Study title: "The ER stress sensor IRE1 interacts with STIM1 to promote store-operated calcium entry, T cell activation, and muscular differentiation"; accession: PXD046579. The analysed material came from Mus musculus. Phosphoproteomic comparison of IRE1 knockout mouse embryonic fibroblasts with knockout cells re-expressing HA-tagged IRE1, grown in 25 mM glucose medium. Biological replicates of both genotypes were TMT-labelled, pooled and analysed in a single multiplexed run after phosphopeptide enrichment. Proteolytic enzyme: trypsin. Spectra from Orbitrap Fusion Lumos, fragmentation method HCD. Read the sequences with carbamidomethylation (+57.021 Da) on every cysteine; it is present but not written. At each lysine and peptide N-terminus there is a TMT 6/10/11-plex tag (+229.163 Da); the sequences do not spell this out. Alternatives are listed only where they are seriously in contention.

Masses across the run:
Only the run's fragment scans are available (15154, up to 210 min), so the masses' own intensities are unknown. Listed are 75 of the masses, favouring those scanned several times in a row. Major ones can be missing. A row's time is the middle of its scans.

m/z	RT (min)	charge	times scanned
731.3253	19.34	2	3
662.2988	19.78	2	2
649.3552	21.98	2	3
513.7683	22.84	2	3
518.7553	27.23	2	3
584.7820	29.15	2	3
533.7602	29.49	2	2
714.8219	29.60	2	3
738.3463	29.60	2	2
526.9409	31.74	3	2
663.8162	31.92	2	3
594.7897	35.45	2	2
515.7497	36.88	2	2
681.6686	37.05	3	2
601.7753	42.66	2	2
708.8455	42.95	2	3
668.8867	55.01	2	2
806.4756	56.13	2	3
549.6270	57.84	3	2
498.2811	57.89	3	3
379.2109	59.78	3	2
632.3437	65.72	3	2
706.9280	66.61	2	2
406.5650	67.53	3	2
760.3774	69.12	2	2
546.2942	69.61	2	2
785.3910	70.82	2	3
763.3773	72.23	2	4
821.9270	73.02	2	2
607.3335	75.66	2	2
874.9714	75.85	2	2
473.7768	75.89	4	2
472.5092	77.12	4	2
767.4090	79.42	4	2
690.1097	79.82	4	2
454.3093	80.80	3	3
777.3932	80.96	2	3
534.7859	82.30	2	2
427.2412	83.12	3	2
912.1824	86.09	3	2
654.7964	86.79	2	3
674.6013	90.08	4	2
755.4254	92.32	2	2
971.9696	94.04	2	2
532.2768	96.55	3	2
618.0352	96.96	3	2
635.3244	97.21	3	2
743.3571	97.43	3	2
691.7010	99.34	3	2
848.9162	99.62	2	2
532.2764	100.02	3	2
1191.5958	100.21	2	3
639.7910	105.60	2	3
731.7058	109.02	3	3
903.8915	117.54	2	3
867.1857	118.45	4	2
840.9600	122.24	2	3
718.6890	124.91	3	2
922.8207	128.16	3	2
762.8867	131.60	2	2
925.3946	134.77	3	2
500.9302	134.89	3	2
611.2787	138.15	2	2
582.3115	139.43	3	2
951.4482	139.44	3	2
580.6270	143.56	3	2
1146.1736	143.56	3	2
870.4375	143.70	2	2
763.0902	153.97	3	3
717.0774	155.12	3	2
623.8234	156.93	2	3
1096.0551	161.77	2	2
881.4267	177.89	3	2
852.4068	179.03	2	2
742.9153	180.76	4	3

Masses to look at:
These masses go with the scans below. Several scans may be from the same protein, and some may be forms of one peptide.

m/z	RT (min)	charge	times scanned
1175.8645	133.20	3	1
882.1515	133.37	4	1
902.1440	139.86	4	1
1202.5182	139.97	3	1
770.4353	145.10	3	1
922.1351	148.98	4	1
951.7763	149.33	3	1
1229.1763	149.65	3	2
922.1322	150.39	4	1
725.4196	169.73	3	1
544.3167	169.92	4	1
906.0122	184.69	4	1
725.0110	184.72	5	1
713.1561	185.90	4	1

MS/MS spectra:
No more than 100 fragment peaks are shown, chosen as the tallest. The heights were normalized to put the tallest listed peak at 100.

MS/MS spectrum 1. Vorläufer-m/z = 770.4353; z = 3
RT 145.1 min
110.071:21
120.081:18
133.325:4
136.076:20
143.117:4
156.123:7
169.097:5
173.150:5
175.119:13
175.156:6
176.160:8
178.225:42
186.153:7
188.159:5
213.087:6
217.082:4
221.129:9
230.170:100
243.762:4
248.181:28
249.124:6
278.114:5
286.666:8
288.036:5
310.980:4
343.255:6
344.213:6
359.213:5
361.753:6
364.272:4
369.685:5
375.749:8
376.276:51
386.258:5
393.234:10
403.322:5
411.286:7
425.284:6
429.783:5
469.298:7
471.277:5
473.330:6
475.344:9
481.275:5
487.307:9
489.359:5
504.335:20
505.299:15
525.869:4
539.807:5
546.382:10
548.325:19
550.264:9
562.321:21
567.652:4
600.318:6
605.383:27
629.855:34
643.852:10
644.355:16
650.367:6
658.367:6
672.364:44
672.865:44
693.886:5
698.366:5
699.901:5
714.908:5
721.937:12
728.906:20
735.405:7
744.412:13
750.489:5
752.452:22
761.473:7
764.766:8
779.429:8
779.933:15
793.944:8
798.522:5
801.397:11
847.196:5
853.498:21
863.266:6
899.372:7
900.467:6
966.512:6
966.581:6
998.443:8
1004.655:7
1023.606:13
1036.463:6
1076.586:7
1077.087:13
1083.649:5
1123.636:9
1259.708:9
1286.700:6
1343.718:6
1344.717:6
Peak labels:
376.276,y1 +K
504.335,y2 +Q
605.383,y3 +T
752.452,y4 +F
853.498,y5 +T
966.581,y6 +L
1023.606,y7 +G
393.234,b1 +Y
750.489,b2 +K
375.749,b2(2+)
425.284,b3(2+) +V
505.299,b4(2+) +C
1123.636,b5 +N
562.321,b5(2+)
1286.700,b6 +Y
643.852,b6(2+)
1343.718,b7 +G
672.364,b7(2+)
728.906,b8(2+) +L
779.429,b9(2+) +T
487.307,y2-17
764.766,precursor-17(3+)
120.081,immonium F
136.076,immonium Y
230.170,tag ion
672.865,b7(2+) M+1
1344.717,b7 M+1
Best hit: YKVCNYGLTFTQK (confidence 99%)

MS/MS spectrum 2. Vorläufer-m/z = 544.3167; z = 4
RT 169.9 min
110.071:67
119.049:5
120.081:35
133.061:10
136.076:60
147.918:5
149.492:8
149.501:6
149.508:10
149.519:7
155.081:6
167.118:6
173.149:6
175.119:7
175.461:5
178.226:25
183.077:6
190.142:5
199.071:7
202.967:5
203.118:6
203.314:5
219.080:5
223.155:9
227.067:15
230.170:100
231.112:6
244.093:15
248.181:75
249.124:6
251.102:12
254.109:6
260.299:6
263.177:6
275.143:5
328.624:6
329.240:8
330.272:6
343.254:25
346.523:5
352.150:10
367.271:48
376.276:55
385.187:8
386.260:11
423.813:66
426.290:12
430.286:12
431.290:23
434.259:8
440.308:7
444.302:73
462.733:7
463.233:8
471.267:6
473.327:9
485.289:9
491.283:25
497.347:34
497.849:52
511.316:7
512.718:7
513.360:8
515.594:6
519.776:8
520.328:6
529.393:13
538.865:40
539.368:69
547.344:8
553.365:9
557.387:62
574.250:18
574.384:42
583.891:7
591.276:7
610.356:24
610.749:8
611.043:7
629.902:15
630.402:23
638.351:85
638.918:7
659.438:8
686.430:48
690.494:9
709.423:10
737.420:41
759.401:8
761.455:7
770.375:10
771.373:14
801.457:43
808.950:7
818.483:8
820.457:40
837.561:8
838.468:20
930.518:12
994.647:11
Peak labels:
376.276,y1 +K
367.271,y2(2+) +K
423.813,y3(2+) +I
497.347,y4(2+) +F
343.254,b1 +L
444.302,b2 +T
557.387,b3 +L
686.430,b4 +E
801.457,b5 +D
538.865,y5-98(2+)
574.384,y6-98(2+)
426.290,b2-18
529.393,a3
120.081,immonium F
230.170,tag ion
Best hit: LTLEDQAT[Phospho]FIKK (confidence 99%)

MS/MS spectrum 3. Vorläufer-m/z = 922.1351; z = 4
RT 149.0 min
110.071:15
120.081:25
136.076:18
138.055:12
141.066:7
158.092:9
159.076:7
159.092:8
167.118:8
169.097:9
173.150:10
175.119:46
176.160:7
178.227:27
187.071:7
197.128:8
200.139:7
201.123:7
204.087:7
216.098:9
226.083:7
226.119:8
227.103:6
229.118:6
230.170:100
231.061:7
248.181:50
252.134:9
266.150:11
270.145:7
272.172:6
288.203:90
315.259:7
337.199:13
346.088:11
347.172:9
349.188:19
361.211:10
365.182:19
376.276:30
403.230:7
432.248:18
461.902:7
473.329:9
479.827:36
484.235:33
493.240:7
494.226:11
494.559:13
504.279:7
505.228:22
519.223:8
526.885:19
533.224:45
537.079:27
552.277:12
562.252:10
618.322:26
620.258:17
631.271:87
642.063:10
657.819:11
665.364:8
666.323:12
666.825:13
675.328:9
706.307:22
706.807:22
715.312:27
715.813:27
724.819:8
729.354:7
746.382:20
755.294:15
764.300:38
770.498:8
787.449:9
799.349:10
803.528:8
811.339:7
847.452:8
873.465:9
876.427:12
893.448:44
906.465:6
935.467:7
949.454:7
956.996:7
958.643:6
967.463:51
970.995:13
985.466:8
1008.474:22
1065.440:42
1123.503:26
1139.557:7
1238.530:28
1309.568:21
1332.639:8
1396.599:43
Peak labels:
175.119,y1 +R
288.203,y2 +L
403.230,y3 +D
504.279,y4 +T
618.322,y5 +N
746.382,y6 +Q
893.448,y7 +F
1008.474,y8 +D
1123.503,y9 +D
1238.530,y10 +D
1309.568,y11 +A
1396.599,y12 +S
505.228,b2 +CD
562.252,b3 +G
158.092,y1-17
729.354,y6-17
365.182,y6-17(2+)
876.427,y7-17
631.271,b4-98
1065.440,b7-98
533.224,b7-98(2+)
764.300,b11-98(2+)
252.134,PAT-18 internal
266.150,PPA internal
270.145,PAT internal
346.088,DDD internal
552.277,PPATAN internal
120.081,immonium F
230.170,tag ion
Best hit: CDGS[Phospho]PRT[Phospho]PPST[Phospho]PPATANLSADDDFQNTDLR (confidence 70%) or CDGS[Phospho]PRT[Phospho]PPS[Phospho]TPPATANLSADDDFQNTDLR (confidence 20%) or CDGS[Phospho]PRTPPS[Phospho]T[Phospho]PPATANLSADDDFQNTDLR (confidence 5%)
Localization is not certain.

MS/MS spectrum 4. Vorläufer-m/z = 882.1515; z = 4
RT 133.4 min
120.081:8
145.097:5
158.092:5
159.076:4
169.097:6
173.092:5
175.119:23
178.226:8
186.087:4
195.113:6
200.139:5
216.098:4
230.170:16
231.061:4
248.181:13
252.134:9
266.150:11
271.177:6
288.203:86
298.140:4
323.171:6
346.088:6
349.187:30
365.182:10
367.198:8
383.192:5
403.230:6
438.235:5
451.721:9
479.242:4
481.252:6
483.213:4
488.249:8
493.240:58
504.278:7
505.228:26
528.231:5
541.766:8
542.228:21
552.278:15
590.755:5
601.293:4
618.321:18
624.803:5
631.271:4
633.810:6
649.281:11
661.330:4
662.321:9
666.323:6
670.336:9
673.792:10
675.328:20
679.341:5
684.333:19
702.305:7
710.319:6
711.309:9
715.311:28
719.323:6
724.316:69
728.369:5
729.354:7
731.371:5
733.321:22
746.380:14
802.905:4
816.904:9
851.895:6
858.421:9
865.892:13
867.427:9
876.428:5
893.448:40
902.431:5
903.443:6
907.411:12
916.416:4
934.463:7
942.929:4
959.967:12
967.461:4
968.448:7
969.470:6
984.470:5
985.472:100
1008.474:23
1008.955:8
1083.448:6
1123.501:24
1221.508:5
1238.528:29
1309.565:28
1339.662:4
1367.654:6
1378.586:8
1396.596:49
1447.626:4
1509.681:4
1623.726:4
Peak labels:
175.119,y1 +R
288.203,y2 +L
403.230,y3 +D
504.278,y4 +T
618.321,y5 +N
746.380,y6 +Q
893.448,y7 +F
1008.474,y8 +D
1123.501,y9 +D
1238.528,y10 +D
1309.565,y11 +A
1396.596,y12 +S
1509.681,y13 +L
1623.726,y14 +N
505.228,b2 +CD
649.281,b4 +GS
902.431,b6 +PR
451.721,b6(2+)
1083.448,b7 +T[Phospho]
542.228,b7(2+)
590.755,b8(2+) +P
733.321,b11(2+) +PST
865.892,b14(2+) +PPA
916.416,b15(2+) +T
1008.955,b17(2+) +AN
158.092,y1-17
271.177,y2-17
601.293,y5-17
728.369,y6-18
729.354,y6-17
365.182,y6-17(2+)
876.428,y7-17
1221.508,y10-17
1378.586,y12-18
631.271,b4-18
985.472,b7-98
493.240,b7-98(2+)
541.766,b8-98(2+)
633.810,b10-98(2+)
673.792,b10-18(2+)
1367.654,b11-98
1447.626,b11-18
684.333,b11-98(2+)
724.316,b11-18(2+)
816.904,b14-98(2+)
867.427,b15-98(2+)
907.411,b15-18(2+)
942.929,b16-18(2+)
959.967,b17-98(2+)
145.097,AT-28 internal
159.076,SA internal
169.097,PA internal
173.092,AT internal
186.087,AN internal
195.113,PP internal
216.098,NT internal
231.061,DD internal
266.150,PPA internal
346.088,DDD internal
367.198,TPPA internal
383.192,PPST internal
438.235,PPATA internal
552.278,PPATAN internal
120.081,immonium F
230.170,tag ion
Best hit: CDGSPRT[Phospho]PPSTPPATANLSADDDFQNTDLR (confidence 98%)

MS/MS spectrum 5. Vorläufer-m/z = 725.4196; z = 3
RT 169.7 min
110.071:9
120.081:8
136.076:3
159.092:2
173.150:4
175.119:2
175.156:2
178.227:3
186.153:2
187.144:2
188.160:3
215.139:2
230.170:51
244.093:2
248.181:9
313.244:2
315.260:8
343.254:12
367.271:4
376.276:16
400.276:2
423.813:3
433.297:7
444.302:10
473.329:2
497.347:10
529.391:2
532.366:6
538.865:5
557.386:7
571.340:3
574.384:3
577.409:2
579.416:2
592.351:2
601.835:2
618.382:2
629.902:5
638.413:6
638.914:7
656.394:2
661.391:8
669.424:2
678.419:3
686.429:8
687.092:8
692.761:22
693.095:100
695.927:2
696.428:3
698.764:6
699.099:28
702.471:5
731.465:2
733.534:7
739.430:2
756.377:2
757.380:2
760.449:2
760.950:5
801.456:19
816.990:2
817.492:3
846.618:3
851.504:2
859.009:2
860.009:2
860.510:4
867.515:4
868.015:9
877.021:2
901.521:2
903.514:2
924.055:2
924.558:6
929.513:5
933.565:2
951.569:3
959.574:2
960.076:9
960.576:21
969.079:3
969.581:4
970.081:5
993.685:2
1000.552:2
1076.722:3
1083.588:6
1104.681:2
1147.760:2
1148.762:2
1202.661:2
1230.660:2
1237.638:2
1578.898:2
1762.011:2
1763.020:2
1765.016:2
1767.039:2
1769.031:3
The same neutral mass as scan 2, in a different charge state and at about the same time. Shared peaks include that scan's b2, b3, b4, b5, y1, y2(2+), y3(2+) and y4(2+).
Peak labels:
376.276,y1 +K
733.534,y2 +K
367.271,y2(2+)
846.618,y3 +I
423.813,y3(2+)
993.685,y4 +F
497.347,y4(2+)
343.254,b1 +L
444.302,b2 +T
557.386,b3 +L
686.429,b4 +E
801.456,b5 +D
929.513,b6 +Q
1000.552,b7 +A
1076.722,y5-98
538.865,y5-98(2+)
1147.760,y6-98
574.384,y6-98(2+)
638.413,y7-98(2+)
695.927,y8-98(2+)
760.449,y9-98(2+)
816.990,y10-98(2+)
867.515,y11-98(2+)
1083.588,b8-98
1230.660,b9-98
315.260,a1
529.391,a3
901.521,a6
692.761,precursor-98(3+)
120.081,immonium F
230.170,tag ion
638.914,y7-98(2+) M+1
696.428,y8-98(2+) M+1
1148.762,y6-98 M+1
Best hit: LTLEDQAT[Phospho]FIKK (confidence 99%)

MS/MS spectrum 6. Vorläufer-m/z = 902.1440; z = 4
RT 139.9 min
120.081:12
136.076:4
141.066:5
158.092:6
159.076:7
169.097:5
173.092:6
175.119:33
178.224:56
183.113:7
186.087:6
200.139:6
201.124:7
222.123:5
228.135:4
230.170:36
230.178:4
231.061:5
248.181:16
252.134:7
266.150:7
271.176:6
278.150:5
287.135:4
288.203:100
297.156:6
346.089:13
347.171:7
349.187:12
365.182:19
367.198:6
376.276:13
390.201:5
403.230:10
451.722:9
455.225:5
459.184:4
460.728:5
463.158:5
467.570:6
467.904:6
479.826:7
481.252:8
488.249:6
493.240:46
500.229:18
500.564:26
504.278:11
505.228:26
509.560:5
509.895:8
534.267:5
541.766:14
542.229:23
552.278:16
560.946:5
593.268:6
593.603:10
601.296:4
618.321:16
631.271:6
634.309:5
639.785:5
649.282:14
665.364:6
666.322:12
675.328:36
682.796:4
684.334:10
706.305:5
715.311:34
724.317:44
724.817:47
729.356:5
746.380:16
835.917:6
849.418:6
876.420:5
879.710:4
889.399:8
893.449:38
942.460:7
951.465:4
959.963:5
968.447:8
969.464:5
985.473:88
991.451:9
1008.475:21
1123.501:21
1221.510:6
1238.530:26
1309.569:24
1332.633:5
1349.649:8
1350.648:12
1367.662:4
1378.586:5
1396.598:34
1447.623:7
Peak labels:
175.119,y1 +R
288.203,y2 +L
403.230,y3 +D
504.278,y4 +T
618.321,y5 +N
746.380,y6 +Q
893.449,y7 +F
1008.475,y8 +D
1123.501,y9 +D
1238.530,y10 +D
1309.569,y11 +A
1396.598,y12 +S
390.201,b1 +C
505.228,b2 +D
649.282,b4 +GS
451.722,b6(2+) +PR
542.229,b7(2+) +T[Phospho]
682.796,b10(2+) +PPS
158.092,y1-17
271.176,y2-17
601.296,y5-17
729.356,y6-17
365.182,y6-17(2+)
876.420,y7-17
991.451,y8-17
1221.510,y10-17
1378.586,y12-18
889.399,y16-18(2+)
631.271,b4-18
985.473,b7-98
493.240,b7-98(2+)
541.766,b8-98(2+)
1447.623,b11-98
724.317,b11-98(2+)
141.066,SA-18 internal
159.076,SA internal
169.097,PA internal
173.092,AT internal
183.113,LS-18 internal
186.087,AN internal
200.139,NL-28 internal
201.124,LS internal
228.135,NL internal
231.061,DD internal
266.150,PPA internal
287.135,TAN internal
346.089,DDD internal
367.198,PPAT internal
455.225,PATAN internal
459.184,QNTD internal
463.158,T[Phospho]PPS internal
552.278,PPATAN internal
120.081,immonium F
230.170,tag ion
724.817,b11-98(2+) M+1
Best hit: CDGSPRT[Phospho]PPST[Phospho]PPATANLSADDDFQNTDLR (confidence 45%) or CDGSPRT[Phospho]PPSTPPATANLS[Phospho]ADDDFQNTDLR (confidence 25%) or CDGSPRT[Phospho]PPSTPPAT[Phospho]ANLSADDDFQNTDLR (confidence 20%)
Localization is not certain.

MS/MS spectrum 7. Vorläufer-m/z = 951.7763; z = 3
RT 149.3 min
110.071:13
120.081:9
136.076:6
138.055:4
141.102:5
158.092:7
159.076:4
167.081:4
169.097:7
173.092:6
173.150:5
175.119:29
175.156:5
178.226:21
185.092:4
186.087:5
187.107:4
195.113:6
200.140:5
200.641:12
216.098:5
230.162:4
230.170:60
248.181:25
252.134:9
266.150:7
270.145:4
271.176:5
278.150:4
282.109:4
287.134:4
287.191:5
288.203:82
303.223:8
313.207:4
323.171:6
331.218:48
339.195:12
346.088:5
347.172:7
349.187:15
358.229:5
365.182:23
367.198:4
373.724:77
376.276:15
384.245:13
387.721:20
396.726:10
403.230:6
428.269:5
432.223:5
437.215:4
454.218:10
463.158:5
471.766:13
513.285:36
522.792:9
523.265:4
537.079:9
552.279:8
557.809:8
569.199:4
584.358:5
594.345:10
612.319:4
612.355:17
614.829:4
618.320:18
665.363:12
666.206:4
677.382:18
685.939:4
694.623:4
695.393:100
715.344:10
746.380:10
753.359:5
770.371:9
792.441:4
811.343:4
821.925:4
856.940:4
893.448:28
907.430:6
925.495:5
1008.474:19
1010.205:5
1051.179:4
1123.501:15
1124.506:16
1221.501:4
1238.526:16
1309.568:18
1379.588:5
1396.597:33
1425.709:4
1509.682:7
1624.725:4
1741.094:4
Against scan 4, the neutral mass is about 672.27 Da lighter. Recurring here: scan 4's y6, y7, y8, y9, y10, y11, y12 and y13.
Peak labels:
175.119,y1 +R
288.203,y2 +L
403.230,y3 +D
618.320,y5 +NT
746.380,y6 +Q
893.448,y7 +F
1008.474,y8 +D
1123.501,y9 +D
1238.526,y10 +D
1309.568,y11 +A
1396.597,y12 +S
1509.682,y13 +L
331.218,b1 +T
428.269,b2 +P
612.355,b4 +PS
158.092,y1-17
271.176,y2-17
365.182,y6-17(2+)
1221.501,y10-17
594.345,b4-18
695.393,b5-98
792.441,b6-98
303.223,a1
584.358,a4
141.102,PA-28 internal
159.076,SA internal
167.081,PS-18 internal
169.097,PA internal
173.092,AT internal
185.092,PS internal
186.087,AN internal
195.113,PP internal
216.098,NT internal
252.134,PAT-18 internal
266.150,PPA internal
270.145,PAT internal
287.134,TAN internal
346.088,DDD internal
367.198,PPAT internal
463.158,PPST[Phospho] internal
552.279,PPATAN internal
120.081,immonium F
230.170,tag ion
1124.506,y9 M+1
Best hit: TPPST[Phospho]PPATANLSADDDFQNTDLR (confidence 98%)

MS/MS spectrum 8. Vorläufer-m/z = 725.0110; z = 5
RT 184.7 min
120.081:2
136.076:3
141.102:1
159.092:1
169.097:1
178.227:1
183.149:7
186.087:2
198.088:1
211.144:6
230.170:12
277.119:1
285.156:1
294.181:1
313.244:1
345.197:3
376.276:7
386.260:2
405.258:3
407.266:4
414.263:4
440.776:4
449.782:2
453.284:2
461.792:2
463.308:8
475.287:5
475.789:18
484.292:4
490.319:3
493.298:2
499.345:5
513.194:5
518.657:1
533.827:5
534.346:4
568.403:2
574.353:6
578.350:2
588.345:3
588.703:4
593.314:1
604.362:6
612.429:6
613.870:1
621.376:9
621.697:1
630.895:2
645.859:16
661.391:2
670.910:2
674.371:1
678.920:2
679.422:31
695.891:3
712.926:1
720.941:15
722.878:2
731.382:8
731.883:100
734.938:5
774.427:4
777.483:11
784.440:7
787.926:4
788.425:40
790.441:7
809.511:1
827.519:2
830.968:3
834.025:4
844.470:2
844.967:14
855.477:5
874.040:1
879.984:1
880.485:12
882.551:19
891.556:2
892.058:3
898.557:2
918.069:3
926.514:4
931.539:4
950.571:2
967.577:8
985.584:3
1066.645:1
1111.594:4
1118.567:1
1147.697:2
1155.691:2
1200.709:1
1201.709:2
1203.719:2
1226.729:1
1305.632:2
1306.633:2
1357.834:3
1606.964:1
Peak labels:
376.276,y1 +K
490.319,y2 +N
604.362,y3 +N
790.441,y4 +W
1147.697,y5 +K
574.353,y5(2+)
630.895,y6(2+) +L
1357.834,y7 +P
679.422,y7(2+)
453.284,y7(3+)
931.539,y11(2+)
345.197,b1 +D
593.314,b3 +FT
950.571,b4 +K
475.789,b4(2+)
588.345,b6(2+) +PQ
645.859,b7(2+) +D
674.371,b8(2+) +G
731.883,b9(2+) +D
788.425,b10(2+) +I
844.967,b11(2+) +I
880.485,b12(2+) +A
670.910,y7-17(2+)
720.941,y8-98(2+)
777.483,y9-98(2+)
834.025,y10-98(2+)
882.551,y11-98(2+)
918.069,y12-98(2+)
722.878,b9-18(2+)
141.102,AP-28 internal
169.097,AP internal
183.149,PL-28 internal
211.144,PL internal
513.194,PQDGD internal
568.403,PLK internal
120.081,immonium F
159.092,immonium W
230.170,tag ion
Best hit: DFTKPQDGDIIAPLIT[Phospho]PLKWNNK (confidence 99%)

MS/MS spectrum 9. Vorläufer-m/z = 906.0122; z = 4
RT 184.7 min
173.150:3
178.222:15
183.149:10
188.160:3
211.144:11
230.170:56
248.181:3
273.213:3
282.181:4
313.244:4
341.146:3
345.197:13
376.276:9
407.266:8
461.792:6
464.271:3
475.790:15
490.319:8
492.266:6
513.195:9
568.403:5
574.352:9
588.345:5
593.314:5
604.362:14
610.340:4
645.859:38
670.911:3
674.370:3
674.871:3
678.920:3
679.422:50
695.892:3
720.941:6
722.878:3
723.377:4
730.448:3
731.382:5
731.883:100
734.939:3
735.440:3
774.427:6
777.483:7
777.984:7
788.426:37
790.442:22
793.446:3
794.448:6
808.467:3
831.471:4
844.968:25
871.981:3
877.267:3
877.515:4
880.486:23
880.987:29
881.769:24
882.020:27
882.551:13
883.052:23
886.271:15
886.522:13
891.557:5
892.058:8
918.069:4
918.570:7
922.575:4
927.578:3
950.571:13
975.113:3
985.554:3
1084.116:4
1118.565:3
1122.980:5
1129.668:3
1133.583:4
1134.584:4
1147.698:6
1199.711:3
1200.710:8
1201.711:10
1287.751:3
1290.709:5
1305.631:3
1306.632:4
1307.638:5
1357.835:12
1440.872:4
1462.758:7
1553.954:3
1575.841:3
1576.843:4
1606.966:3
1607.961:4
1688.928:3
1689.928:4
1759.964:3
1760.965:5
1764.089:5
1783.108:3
Same neutral mass as scan 8, in a different charge state and at about the same time. The peaks in common include scan 8's y1, y2, y3, y4, y5, y5(2+), y7 and y7(2+).
Peak labels:
376.276,y1 +K
490.319,y2 +N
604.362,y3 +N
790.442,y4 +W
1147.698,y5 +K
574.352,y5(2+)
1357.835,y7 +PL
679.422,y7(2+)
345.197,b1 +D
492.266,b2 +F
593.314,b3 +T
950.571,b4 +K
475.790,b4(2+)
588.345,b6(2+) +PQ
1290.709,b7 +D
645.859,b7(2+)
674.370,b8(2+) +G
1462.758,b9 +D
731.883,b9(2+)
1575.841,b10 +I
788.426,b10(2+)
1688.928,b11 +I
844.968,b11(2+)
1759.964,b12 +A
880.486,b12(2+)
985.554,b14(2+) +PL
670.911,y7-17(2+)
1440.872,y8-98
720.941,y8-98(2+)
1553.954,y9-98
777.483,y9-98(2+)
1764.089,y11-98
882.551,y11-98(2+)
918.069,y12-98(2+)
722.878,b9-18(2+)
723.377,b9-17(2+)
871.981,b12-17(2+)
464.271,a2
922.575,a4
183.149,PL-28 internal
211.144,PL internal
282.181,IAP internal
341.146,PQD internal
513.195,PQDGD internal
568.403,PLK internal
230.170,tag ion
674.871,b8(2+) M+1
777.984,y9-98(2+) M+1
880.987,b12(2+) M+1
883.052,y11-98(2+) M+1
918.570,y12-98(2+) M+1
1576.843,b10 M+1
1689.928,b11 M+1
1760.965,b12 M+1
Best hit: DFTKPQDGDIIAPLIT[Phospho]PLKWNNK (confidence 99%)

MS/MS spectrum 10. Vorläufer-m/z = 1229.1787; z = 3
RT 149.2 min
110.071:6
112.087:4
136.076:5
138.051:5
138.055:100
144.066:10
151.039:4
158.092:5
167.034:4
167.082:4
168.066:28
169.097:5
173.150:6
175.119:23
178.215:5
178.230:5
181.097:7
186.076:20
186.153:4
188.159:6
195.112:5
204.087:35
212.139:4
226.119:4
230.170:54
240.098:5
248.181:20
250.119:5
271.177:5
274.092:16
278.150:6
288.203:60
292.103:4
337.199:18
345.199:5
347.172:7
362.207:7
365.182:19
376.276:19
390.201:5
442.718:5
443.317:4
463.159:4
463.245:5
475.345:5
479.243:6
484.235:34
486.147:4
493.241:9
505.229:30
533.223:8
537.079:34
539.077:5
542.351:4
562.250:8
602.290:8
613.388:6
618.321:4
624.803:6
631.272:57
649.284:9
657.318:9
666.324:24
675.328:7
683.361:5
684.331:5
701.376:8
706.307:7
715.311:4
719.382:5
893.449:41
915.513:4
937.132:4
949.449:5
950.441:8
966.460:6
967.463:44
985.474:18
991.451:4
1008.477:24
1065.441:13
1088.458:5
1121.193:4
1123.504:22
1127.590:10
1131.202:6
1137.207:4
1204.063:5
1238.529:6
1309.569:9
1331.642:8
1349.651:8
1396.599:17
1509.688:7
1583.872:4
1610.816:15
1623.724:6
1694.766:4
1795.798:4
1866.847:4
Peak labels:
175.119,y1 +R
288.203,y2 +L
618.321,y5 +NTD
893.449,y7 +FQ
1008.477,y8 +D
1123.504,y9 +D
1238.529,y10 +D
1309.569,y11 +A
1396.599,y12 +S
1509.688,y13 +L
1623.724,y14 +N
1694.766,y15 +A
1795.798,y16 +T
1866.847,y17 +A
390.201,b1 +C
505.229,b2 +D
562.250,b3 +G
158.092,y1-17
271.177,y2-17
365.182,y6-17(2+)
991.451,y8-17
631.272,b4-98
442.718,b6-98(2+)
985.474,b7-98
1065.441,b7-18
493.241,b7-98(2+)
533.223,b7-18(2+)
362.207,a1
463.159,TPPS[Phospho] internal
112.087,immonium R-17
230.170,tag ion
Best hit: CDGS[Phospho]PRTPPS[Phospho]T[Phospho]PPATANLSADDDFQNTDLR (confidence 35%) or CDGS[Phospho]PRT[Phospho]PPST[Phospho]PPATANLSADDDFQNTDLR (confidence 20%) or CDGSPRT[Phospho]PPS[Phospho]T[Phospho]PPATANLSADDDFQNTDLR (confidence 15%) or CDGS[Phospho]PRT[Phospho]PPS[Phospho]TPPATANLSADDDFQNTDLR (confidence 5%)
Localization is not certain.

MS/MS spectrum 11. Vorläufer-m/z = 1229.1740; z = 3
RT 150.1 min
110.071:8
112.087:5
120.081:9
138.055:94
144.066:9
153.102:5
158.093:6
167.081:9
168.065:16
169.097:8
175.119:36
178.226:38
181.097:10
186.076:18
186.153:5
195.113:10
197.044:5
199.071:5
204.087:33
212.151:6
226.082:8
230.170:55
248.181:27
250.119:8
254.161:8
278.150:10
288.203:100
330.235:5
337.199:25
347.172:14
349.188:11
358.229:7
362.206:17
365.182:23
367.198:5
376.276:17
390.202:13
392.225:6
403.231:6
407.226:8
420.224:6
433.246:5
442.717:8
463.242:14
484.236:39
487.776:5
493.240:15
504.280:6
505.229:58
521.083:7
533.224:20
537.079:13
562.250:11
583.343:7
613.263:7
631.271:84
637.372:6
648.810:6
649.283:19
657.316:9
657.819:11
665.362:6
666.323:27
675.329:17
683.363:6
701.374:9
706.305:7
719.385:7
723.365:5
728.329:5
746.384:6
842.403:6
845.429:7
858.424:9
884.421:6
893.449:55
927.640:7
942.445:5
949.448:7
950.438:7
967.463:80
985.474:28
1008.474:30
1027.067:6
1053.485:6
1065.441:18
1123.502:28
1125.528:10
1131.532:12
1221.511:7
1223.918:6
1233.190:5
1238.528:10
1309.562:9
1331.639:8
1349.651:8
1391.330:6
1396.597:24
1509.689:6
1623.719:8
Peak labels: none
Best hit: unassigned

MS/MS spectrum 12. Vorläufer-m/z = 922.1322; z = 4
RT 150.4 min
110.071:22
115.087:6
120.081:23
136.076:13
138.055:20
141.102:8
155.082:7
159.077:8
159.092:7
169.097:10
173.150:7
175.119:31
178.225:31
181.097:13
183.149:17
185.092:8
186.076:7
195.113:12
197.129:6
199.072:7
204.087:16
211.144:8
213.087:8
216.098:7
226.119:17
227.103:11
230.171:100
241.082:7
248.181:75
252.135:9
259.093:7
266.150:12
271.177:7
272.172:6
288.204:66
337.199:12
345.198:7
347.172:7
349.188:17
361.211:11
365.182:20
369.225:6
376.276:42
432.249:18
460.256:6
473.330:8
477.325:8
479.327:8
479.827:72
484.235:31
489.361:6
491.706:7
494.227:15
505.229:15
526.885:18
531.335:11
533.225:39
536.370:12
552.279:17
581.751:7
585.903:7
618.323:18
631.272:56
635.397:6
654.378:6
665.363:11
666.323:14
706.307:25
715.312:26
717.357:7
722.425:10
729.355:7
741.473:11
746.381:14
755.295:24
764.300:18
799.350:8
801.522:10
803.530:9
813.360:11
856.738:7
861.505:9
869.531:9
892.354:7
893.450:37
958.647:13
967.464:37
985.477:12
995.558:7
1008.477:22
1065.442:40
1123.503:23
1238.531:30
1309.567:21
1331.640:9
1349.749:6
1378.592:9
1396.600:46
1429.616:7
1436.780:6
Compared with scan 4, this peptide measures about 159.92 Da heavier. The peaks in common include that scan's y5, y6, y7, y8, y9, y10, y11 and y12.
Peak labels:
175.119,y1 +R
288.204,y2 +L
618.323,y5 +NTD
746.381,y6 +Q
893.450,y7 +F
1008.477,y8 +D
1123.503,y9 +D
1238.531,y10 +D
1309.567,y11 +A
1396.600,y12 +S
505.229,b2 +CD
491.706,b6(2+)
271.177,y2-17
729.355,y6-17
365.182,y6-17(2+)
1378.592,y12-18
631.272,b4-98
1065.442,b7-98
533.225,b7-98(2+)
581.751,b8-98(2+)
764.300,b11-98(2+)
266.150,PPA internal
552.279,PPATAN internal
120.081,immonium F
230.171,tag ion
Best hit: CDGS[Phospho]PRT[Phospho]PPST[Phospho]PPATANLSADDDFQNTDLR (confidence 75%) or CDGS[Phospho]PRT[Phospho]PPS[Phospho]TPPATANLSADDDFQNTDLR (confidence 20%)
Localization is not certain.

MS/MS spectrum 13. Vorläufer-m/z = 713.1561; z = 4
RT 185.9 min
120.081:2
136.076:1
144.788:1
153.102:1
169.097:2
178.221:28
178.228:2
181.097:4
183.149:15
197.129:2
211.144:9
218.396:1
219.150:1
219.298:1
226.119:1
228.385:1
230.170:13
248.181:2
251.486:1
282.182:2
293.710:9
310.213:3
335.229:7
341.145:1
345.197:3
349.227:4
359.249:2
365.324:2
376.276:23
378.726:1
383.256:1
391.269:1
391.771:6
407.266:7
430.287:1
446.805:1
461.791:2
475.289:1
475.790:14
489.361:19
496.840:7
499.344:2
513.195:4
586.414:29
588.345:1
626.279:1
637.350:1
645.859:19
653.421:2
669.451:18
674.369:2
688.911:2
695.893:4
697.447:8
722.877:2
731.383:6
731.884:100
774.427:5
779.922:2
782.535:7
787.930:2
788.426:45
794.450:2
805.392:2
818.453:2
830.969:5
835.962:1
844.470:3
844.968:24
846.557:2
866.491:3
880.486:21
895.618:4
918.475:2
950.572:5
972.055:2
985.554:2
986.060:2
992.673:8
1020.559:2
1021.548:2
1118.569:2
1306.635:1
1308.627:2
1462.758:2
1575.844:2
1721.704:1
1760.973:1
Against scan 8, this peptide measures about 771.42 Da lighter. Recurring here: scan 8's b6(2+), b7(2+), b8(2+), b9(2+), b10(2+), b11(2+), b12(2+) and y1. Shifted by that mass, divided by the ion's charge: scan 8's y7 to 586.414 (y3 here), y7(2+) to 293.710 (y3(2+) here).
Peak labels:
376.276,y1 +K
489.361,y2 +L
586.414,y3 +P
293.710,y3(2+)
345.197,b1 +D
950.572,b4 +FTK
475.790,b4(2+)
588.345,b6(2+) +PQ
645.859,b7(2+) +D
674.369,b8(2+) +G
1462.758,b9 +D
731.884,b9(2+)
1575.844,b10 +I
788.426,b10(2+)
844.968,b11(2+) +I
880.486,b12(2+) +A
985.554,b14(2+) +PL
359.249,y1-17
669.451,y4-98
335.229,y4-98(2+)
782.535,y5-98
391.771,y5-98(2+)
895.618,y6-98
992.673,y7-98
496.840,y7-98(2+)
637.350,b7-17(2+)
722.877,b9-18(2+)
835.962,b11-18(2+)
169.097,AP internal
183.149,PL-28 internal
211.144,PL internal
226.119,PQ internal
282.182,IAP internal
341.145,PQD internal
513.195,PQDGD internal
626.279,PQDGDI internal
120.081,immonium F
230.170,tag ion
986.060,b14(2+) M+1
Best hit: DFTKPQDGDIIAPLIT[Phospho]PLK (confidence 99%)

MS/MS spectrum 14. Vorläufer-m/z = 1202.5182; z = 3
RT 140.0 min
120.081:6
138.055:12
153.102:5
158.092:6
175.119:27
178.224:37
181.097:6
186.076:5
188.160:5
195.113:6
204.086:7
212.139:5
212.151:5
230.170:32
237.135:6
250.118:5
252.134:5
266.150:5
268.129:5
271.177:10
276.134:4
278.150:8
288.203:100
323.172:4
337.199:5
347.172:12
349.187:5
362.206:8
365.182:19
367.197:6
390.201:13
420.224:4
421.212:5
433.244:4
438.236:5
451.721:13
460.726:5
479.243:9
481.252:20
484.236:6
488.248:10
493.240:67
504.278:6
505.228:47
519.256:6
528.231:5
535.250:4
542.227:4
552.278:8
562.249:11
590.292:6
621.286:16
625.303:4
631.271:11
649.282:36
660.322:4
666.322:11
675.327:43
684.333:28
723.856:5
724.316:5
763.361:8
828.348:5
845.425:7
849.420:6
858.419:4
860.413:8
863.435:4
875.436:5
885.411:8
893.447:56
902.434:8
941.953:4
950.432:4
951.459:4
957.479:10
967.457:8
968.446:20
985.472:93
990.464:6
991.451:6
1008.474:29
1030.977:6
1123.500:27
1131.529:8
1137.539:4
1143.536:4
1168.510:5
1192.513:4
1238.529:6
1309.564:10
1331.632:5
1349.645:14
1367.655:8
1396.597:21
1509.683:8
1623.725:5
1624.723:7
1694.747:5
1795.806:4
Compared with scan 4, the neutral mass is about 79.96 Da heavier. Shared peaks include scan 4's y7, y8, y9, y10, y11, y12, y13 and y14.
Peak labels:
175.119,y1 +R
288.203,y2 +L
504.278,y4 +TD
893.447,y7 +FQN
1008.474,y8 +D
1123.500,y9 +D
1238.529,y10 +D
1309.564,y11 +A
1396.597,y12 +S
1509.683,y13 +L
1623.725,y14 +N
1694.747,y15 +A
1795.806,y16 +T
1030.977,y19(2+) +PPA
390.201,b1 +C
505.228,b2 +D
562.249,b3 +G
649.282,b4 +S
902.434,b6 +PR
451.721,b6(2+)
542.227,b7(2+) +T[Phospho]
158.092,y1-17
271.177,y2-17
365.182,y6-17(2+)
875.436,y7-18
990.464,y8-18
991.451,y8-17
631.271,b4-18
885.411,b6-17
985.472,b7-98
493.240,b7-98(2+)
590.292,b9-98(2+)
724.316,b11-98(2+)
362.206,a1
621.286,a4
195.113,PP internal
266.150,PPA internal
276.134,FQ internal
367.197,PPAT internal
438.236,PPATA internal
552.278,PPATAN internal
120.081,immonium F
230.170,tag ion
1624.723,y14 M+1
Best hit: CDGSPRT[Phospho]PPST[Phospho]PPATANLSADDDFQNTDLR (confidence 70%) or CDGSPRT[Phospho]PPS[Phospho]TPPATANLSADDDFQNTDLR (confidence 15%) or CDGSPRT[Phospho]PPSTPPAT[Phospho]ANLSADDDFQNTDLR (confidence 10%)
Localization is not certain.

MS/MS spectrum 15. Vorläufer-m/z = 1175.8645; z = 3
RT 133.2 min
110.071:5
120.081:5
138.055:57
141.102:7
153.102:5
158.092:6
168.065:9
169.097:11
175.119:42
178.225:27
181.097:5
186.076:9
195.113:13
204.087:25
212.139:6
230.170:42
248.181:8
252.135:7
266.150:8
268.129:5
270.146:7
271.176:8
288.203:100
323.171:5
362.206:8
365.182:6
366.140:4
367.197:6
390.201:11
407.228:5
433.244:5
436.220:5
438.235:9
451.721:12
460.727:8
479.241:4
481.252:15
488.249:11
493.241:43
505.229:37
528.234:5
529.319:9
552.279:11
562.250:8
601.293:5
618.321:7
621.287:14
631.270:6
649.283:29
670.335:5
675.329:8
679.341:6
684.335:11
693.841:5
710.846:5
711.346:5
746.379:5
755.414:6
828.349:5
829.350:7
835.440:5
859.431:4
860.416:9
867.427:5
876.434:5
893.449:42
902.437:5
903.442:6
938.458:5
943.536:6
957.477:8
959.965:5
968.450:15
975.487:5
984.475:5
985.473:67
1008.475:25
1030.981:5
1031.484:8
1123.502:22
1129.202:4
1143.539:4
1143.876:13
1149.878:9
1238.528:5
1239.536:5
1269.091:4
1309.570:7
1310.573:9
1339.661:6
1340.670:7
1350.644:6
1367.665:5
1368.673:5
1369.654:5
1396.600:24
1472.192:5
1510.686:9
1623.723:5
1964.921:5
The same neutral mass as scan 4, at another charge and at about the same time. Shared peaks include that scan's y6, y7, y8, y9, y10, y11, y12 and y14.
Peak labels:
175.119,y1 +R
288.203,y2 +L
618.321,y5 +NTD
746.379,y6 +Q
893.449,y7 +F
1008.475,y8 +D
1123.502,y9 +D
1238.528,y10 +D
1309.570,y11 +A
1396.600,y12 +S
1623.723,y14 +NL
1030.981,y19(2+)
390.201,b1 +C
505.229,b2 +D
562.250,b3 +G
649.283,b4 +S
902.437,b6 +PR
451.721,b6(2+)
158.092,y1-17
271.176,y2-17
601.293,y5-17
365.182,y6-17(2+)
631.270,b4-18
985.473,b7-98
493.241,b7-98(2+)
1367.665,b11-98
684.335,b11-98(2+)
867.427,b15-98(2+)
959.965,b17-98(2+)
362.206,a1
621.287,a4
141.102,PA-28 internal
169.097,PA internal
195.113,PP internal
252.135,PAT-18 internal
266.150,PPA internal
270.146,PAT internal
367.197,TPPA internal
438.235,PPATA internal
552.279,PPATAN internal
120.081,immonium F
230.170,tag ion
1031.484,y19(2+) M+1
1239.536,y10 M+1
1310.573,y11 M+1
1368.673,b11-98 M+1
Best hit: CDGSPRT[Phospho]PPSTPPATANLSADDDFQNTDLR (confidence 95%)

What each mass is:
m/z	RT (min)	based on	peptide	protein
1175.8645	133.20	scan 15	CDGSPRT[Phospho]PPSTPPATANLSADDDFQNTDLR	Samhd1
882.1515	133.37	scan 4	CDGSPRT[Phospho]PPSTPPATANLSADDDFQNTDLR	Samhd1
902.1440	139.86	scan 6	CDGSPRT[Phospho]PPST[Phospho]PPATANLSADDDFQNTDLR (site uncertain)	Samhd1
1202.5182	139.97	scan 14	CDGSPRT[Phospho]PPST[Phospho]PPATANLSADDDFQNTDLR (site uncertain)	Samhd1
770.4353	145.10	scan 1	YKVCNYGLTFTQK	Vdac3
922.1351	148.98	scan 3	CDGS[Phospho]PRT[Phospho]PPST[Phospho]PPATANLSADDDFQNTDLR (site uncertain)	Samhd1
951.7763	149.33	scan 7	TPPST[Phospho]PPATANLSADDDFQNTDLR	Samhd1
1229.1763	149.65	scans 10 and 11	CDGS[Phospho]PRTPPS[Phospho]T[Phospho]PPATANLSADDDFQNTDLR (only a guess)	Samhd1, if the peptide is right
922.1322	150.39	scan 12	CDGS[Phospho]PRT[Phospho]PPST[Phospho]PPATANLSADDDFQNTDLR (site uncertain)	Samhd1
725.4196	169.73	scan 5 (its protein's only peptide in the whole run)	LTLEDQAT[Phospho]FIKK	Dag1 (rests on one peptide)
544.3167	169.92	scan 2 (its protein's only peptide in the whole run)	LTLEDQAT[Phospho]FIKK	Dag1 (rests on one peptide)
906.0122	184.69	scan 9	DFTKPQDGDIIAPLIT[Phospho]PLKWNNK	Samhd1
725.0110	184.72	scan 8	DFTKPQDGDIIAPLIT[Phospho]PLKWNNK	Samhd1
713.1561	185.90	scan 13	DFTKPQDGDIIAPLIT[Phospho]PLK	Samhd1

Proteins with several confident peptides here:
- Scans 3, 4, 6, 7, 8, 9, 12, 13, 14 and 15: 4 peptides of Deoxynucleoside triphosphate triphosphohydrolase SAMHD1 (Samhd1, Q60710). These scans cover residues 46-75 and 619-641 of its 658 residues. Scan 10 may belong here too.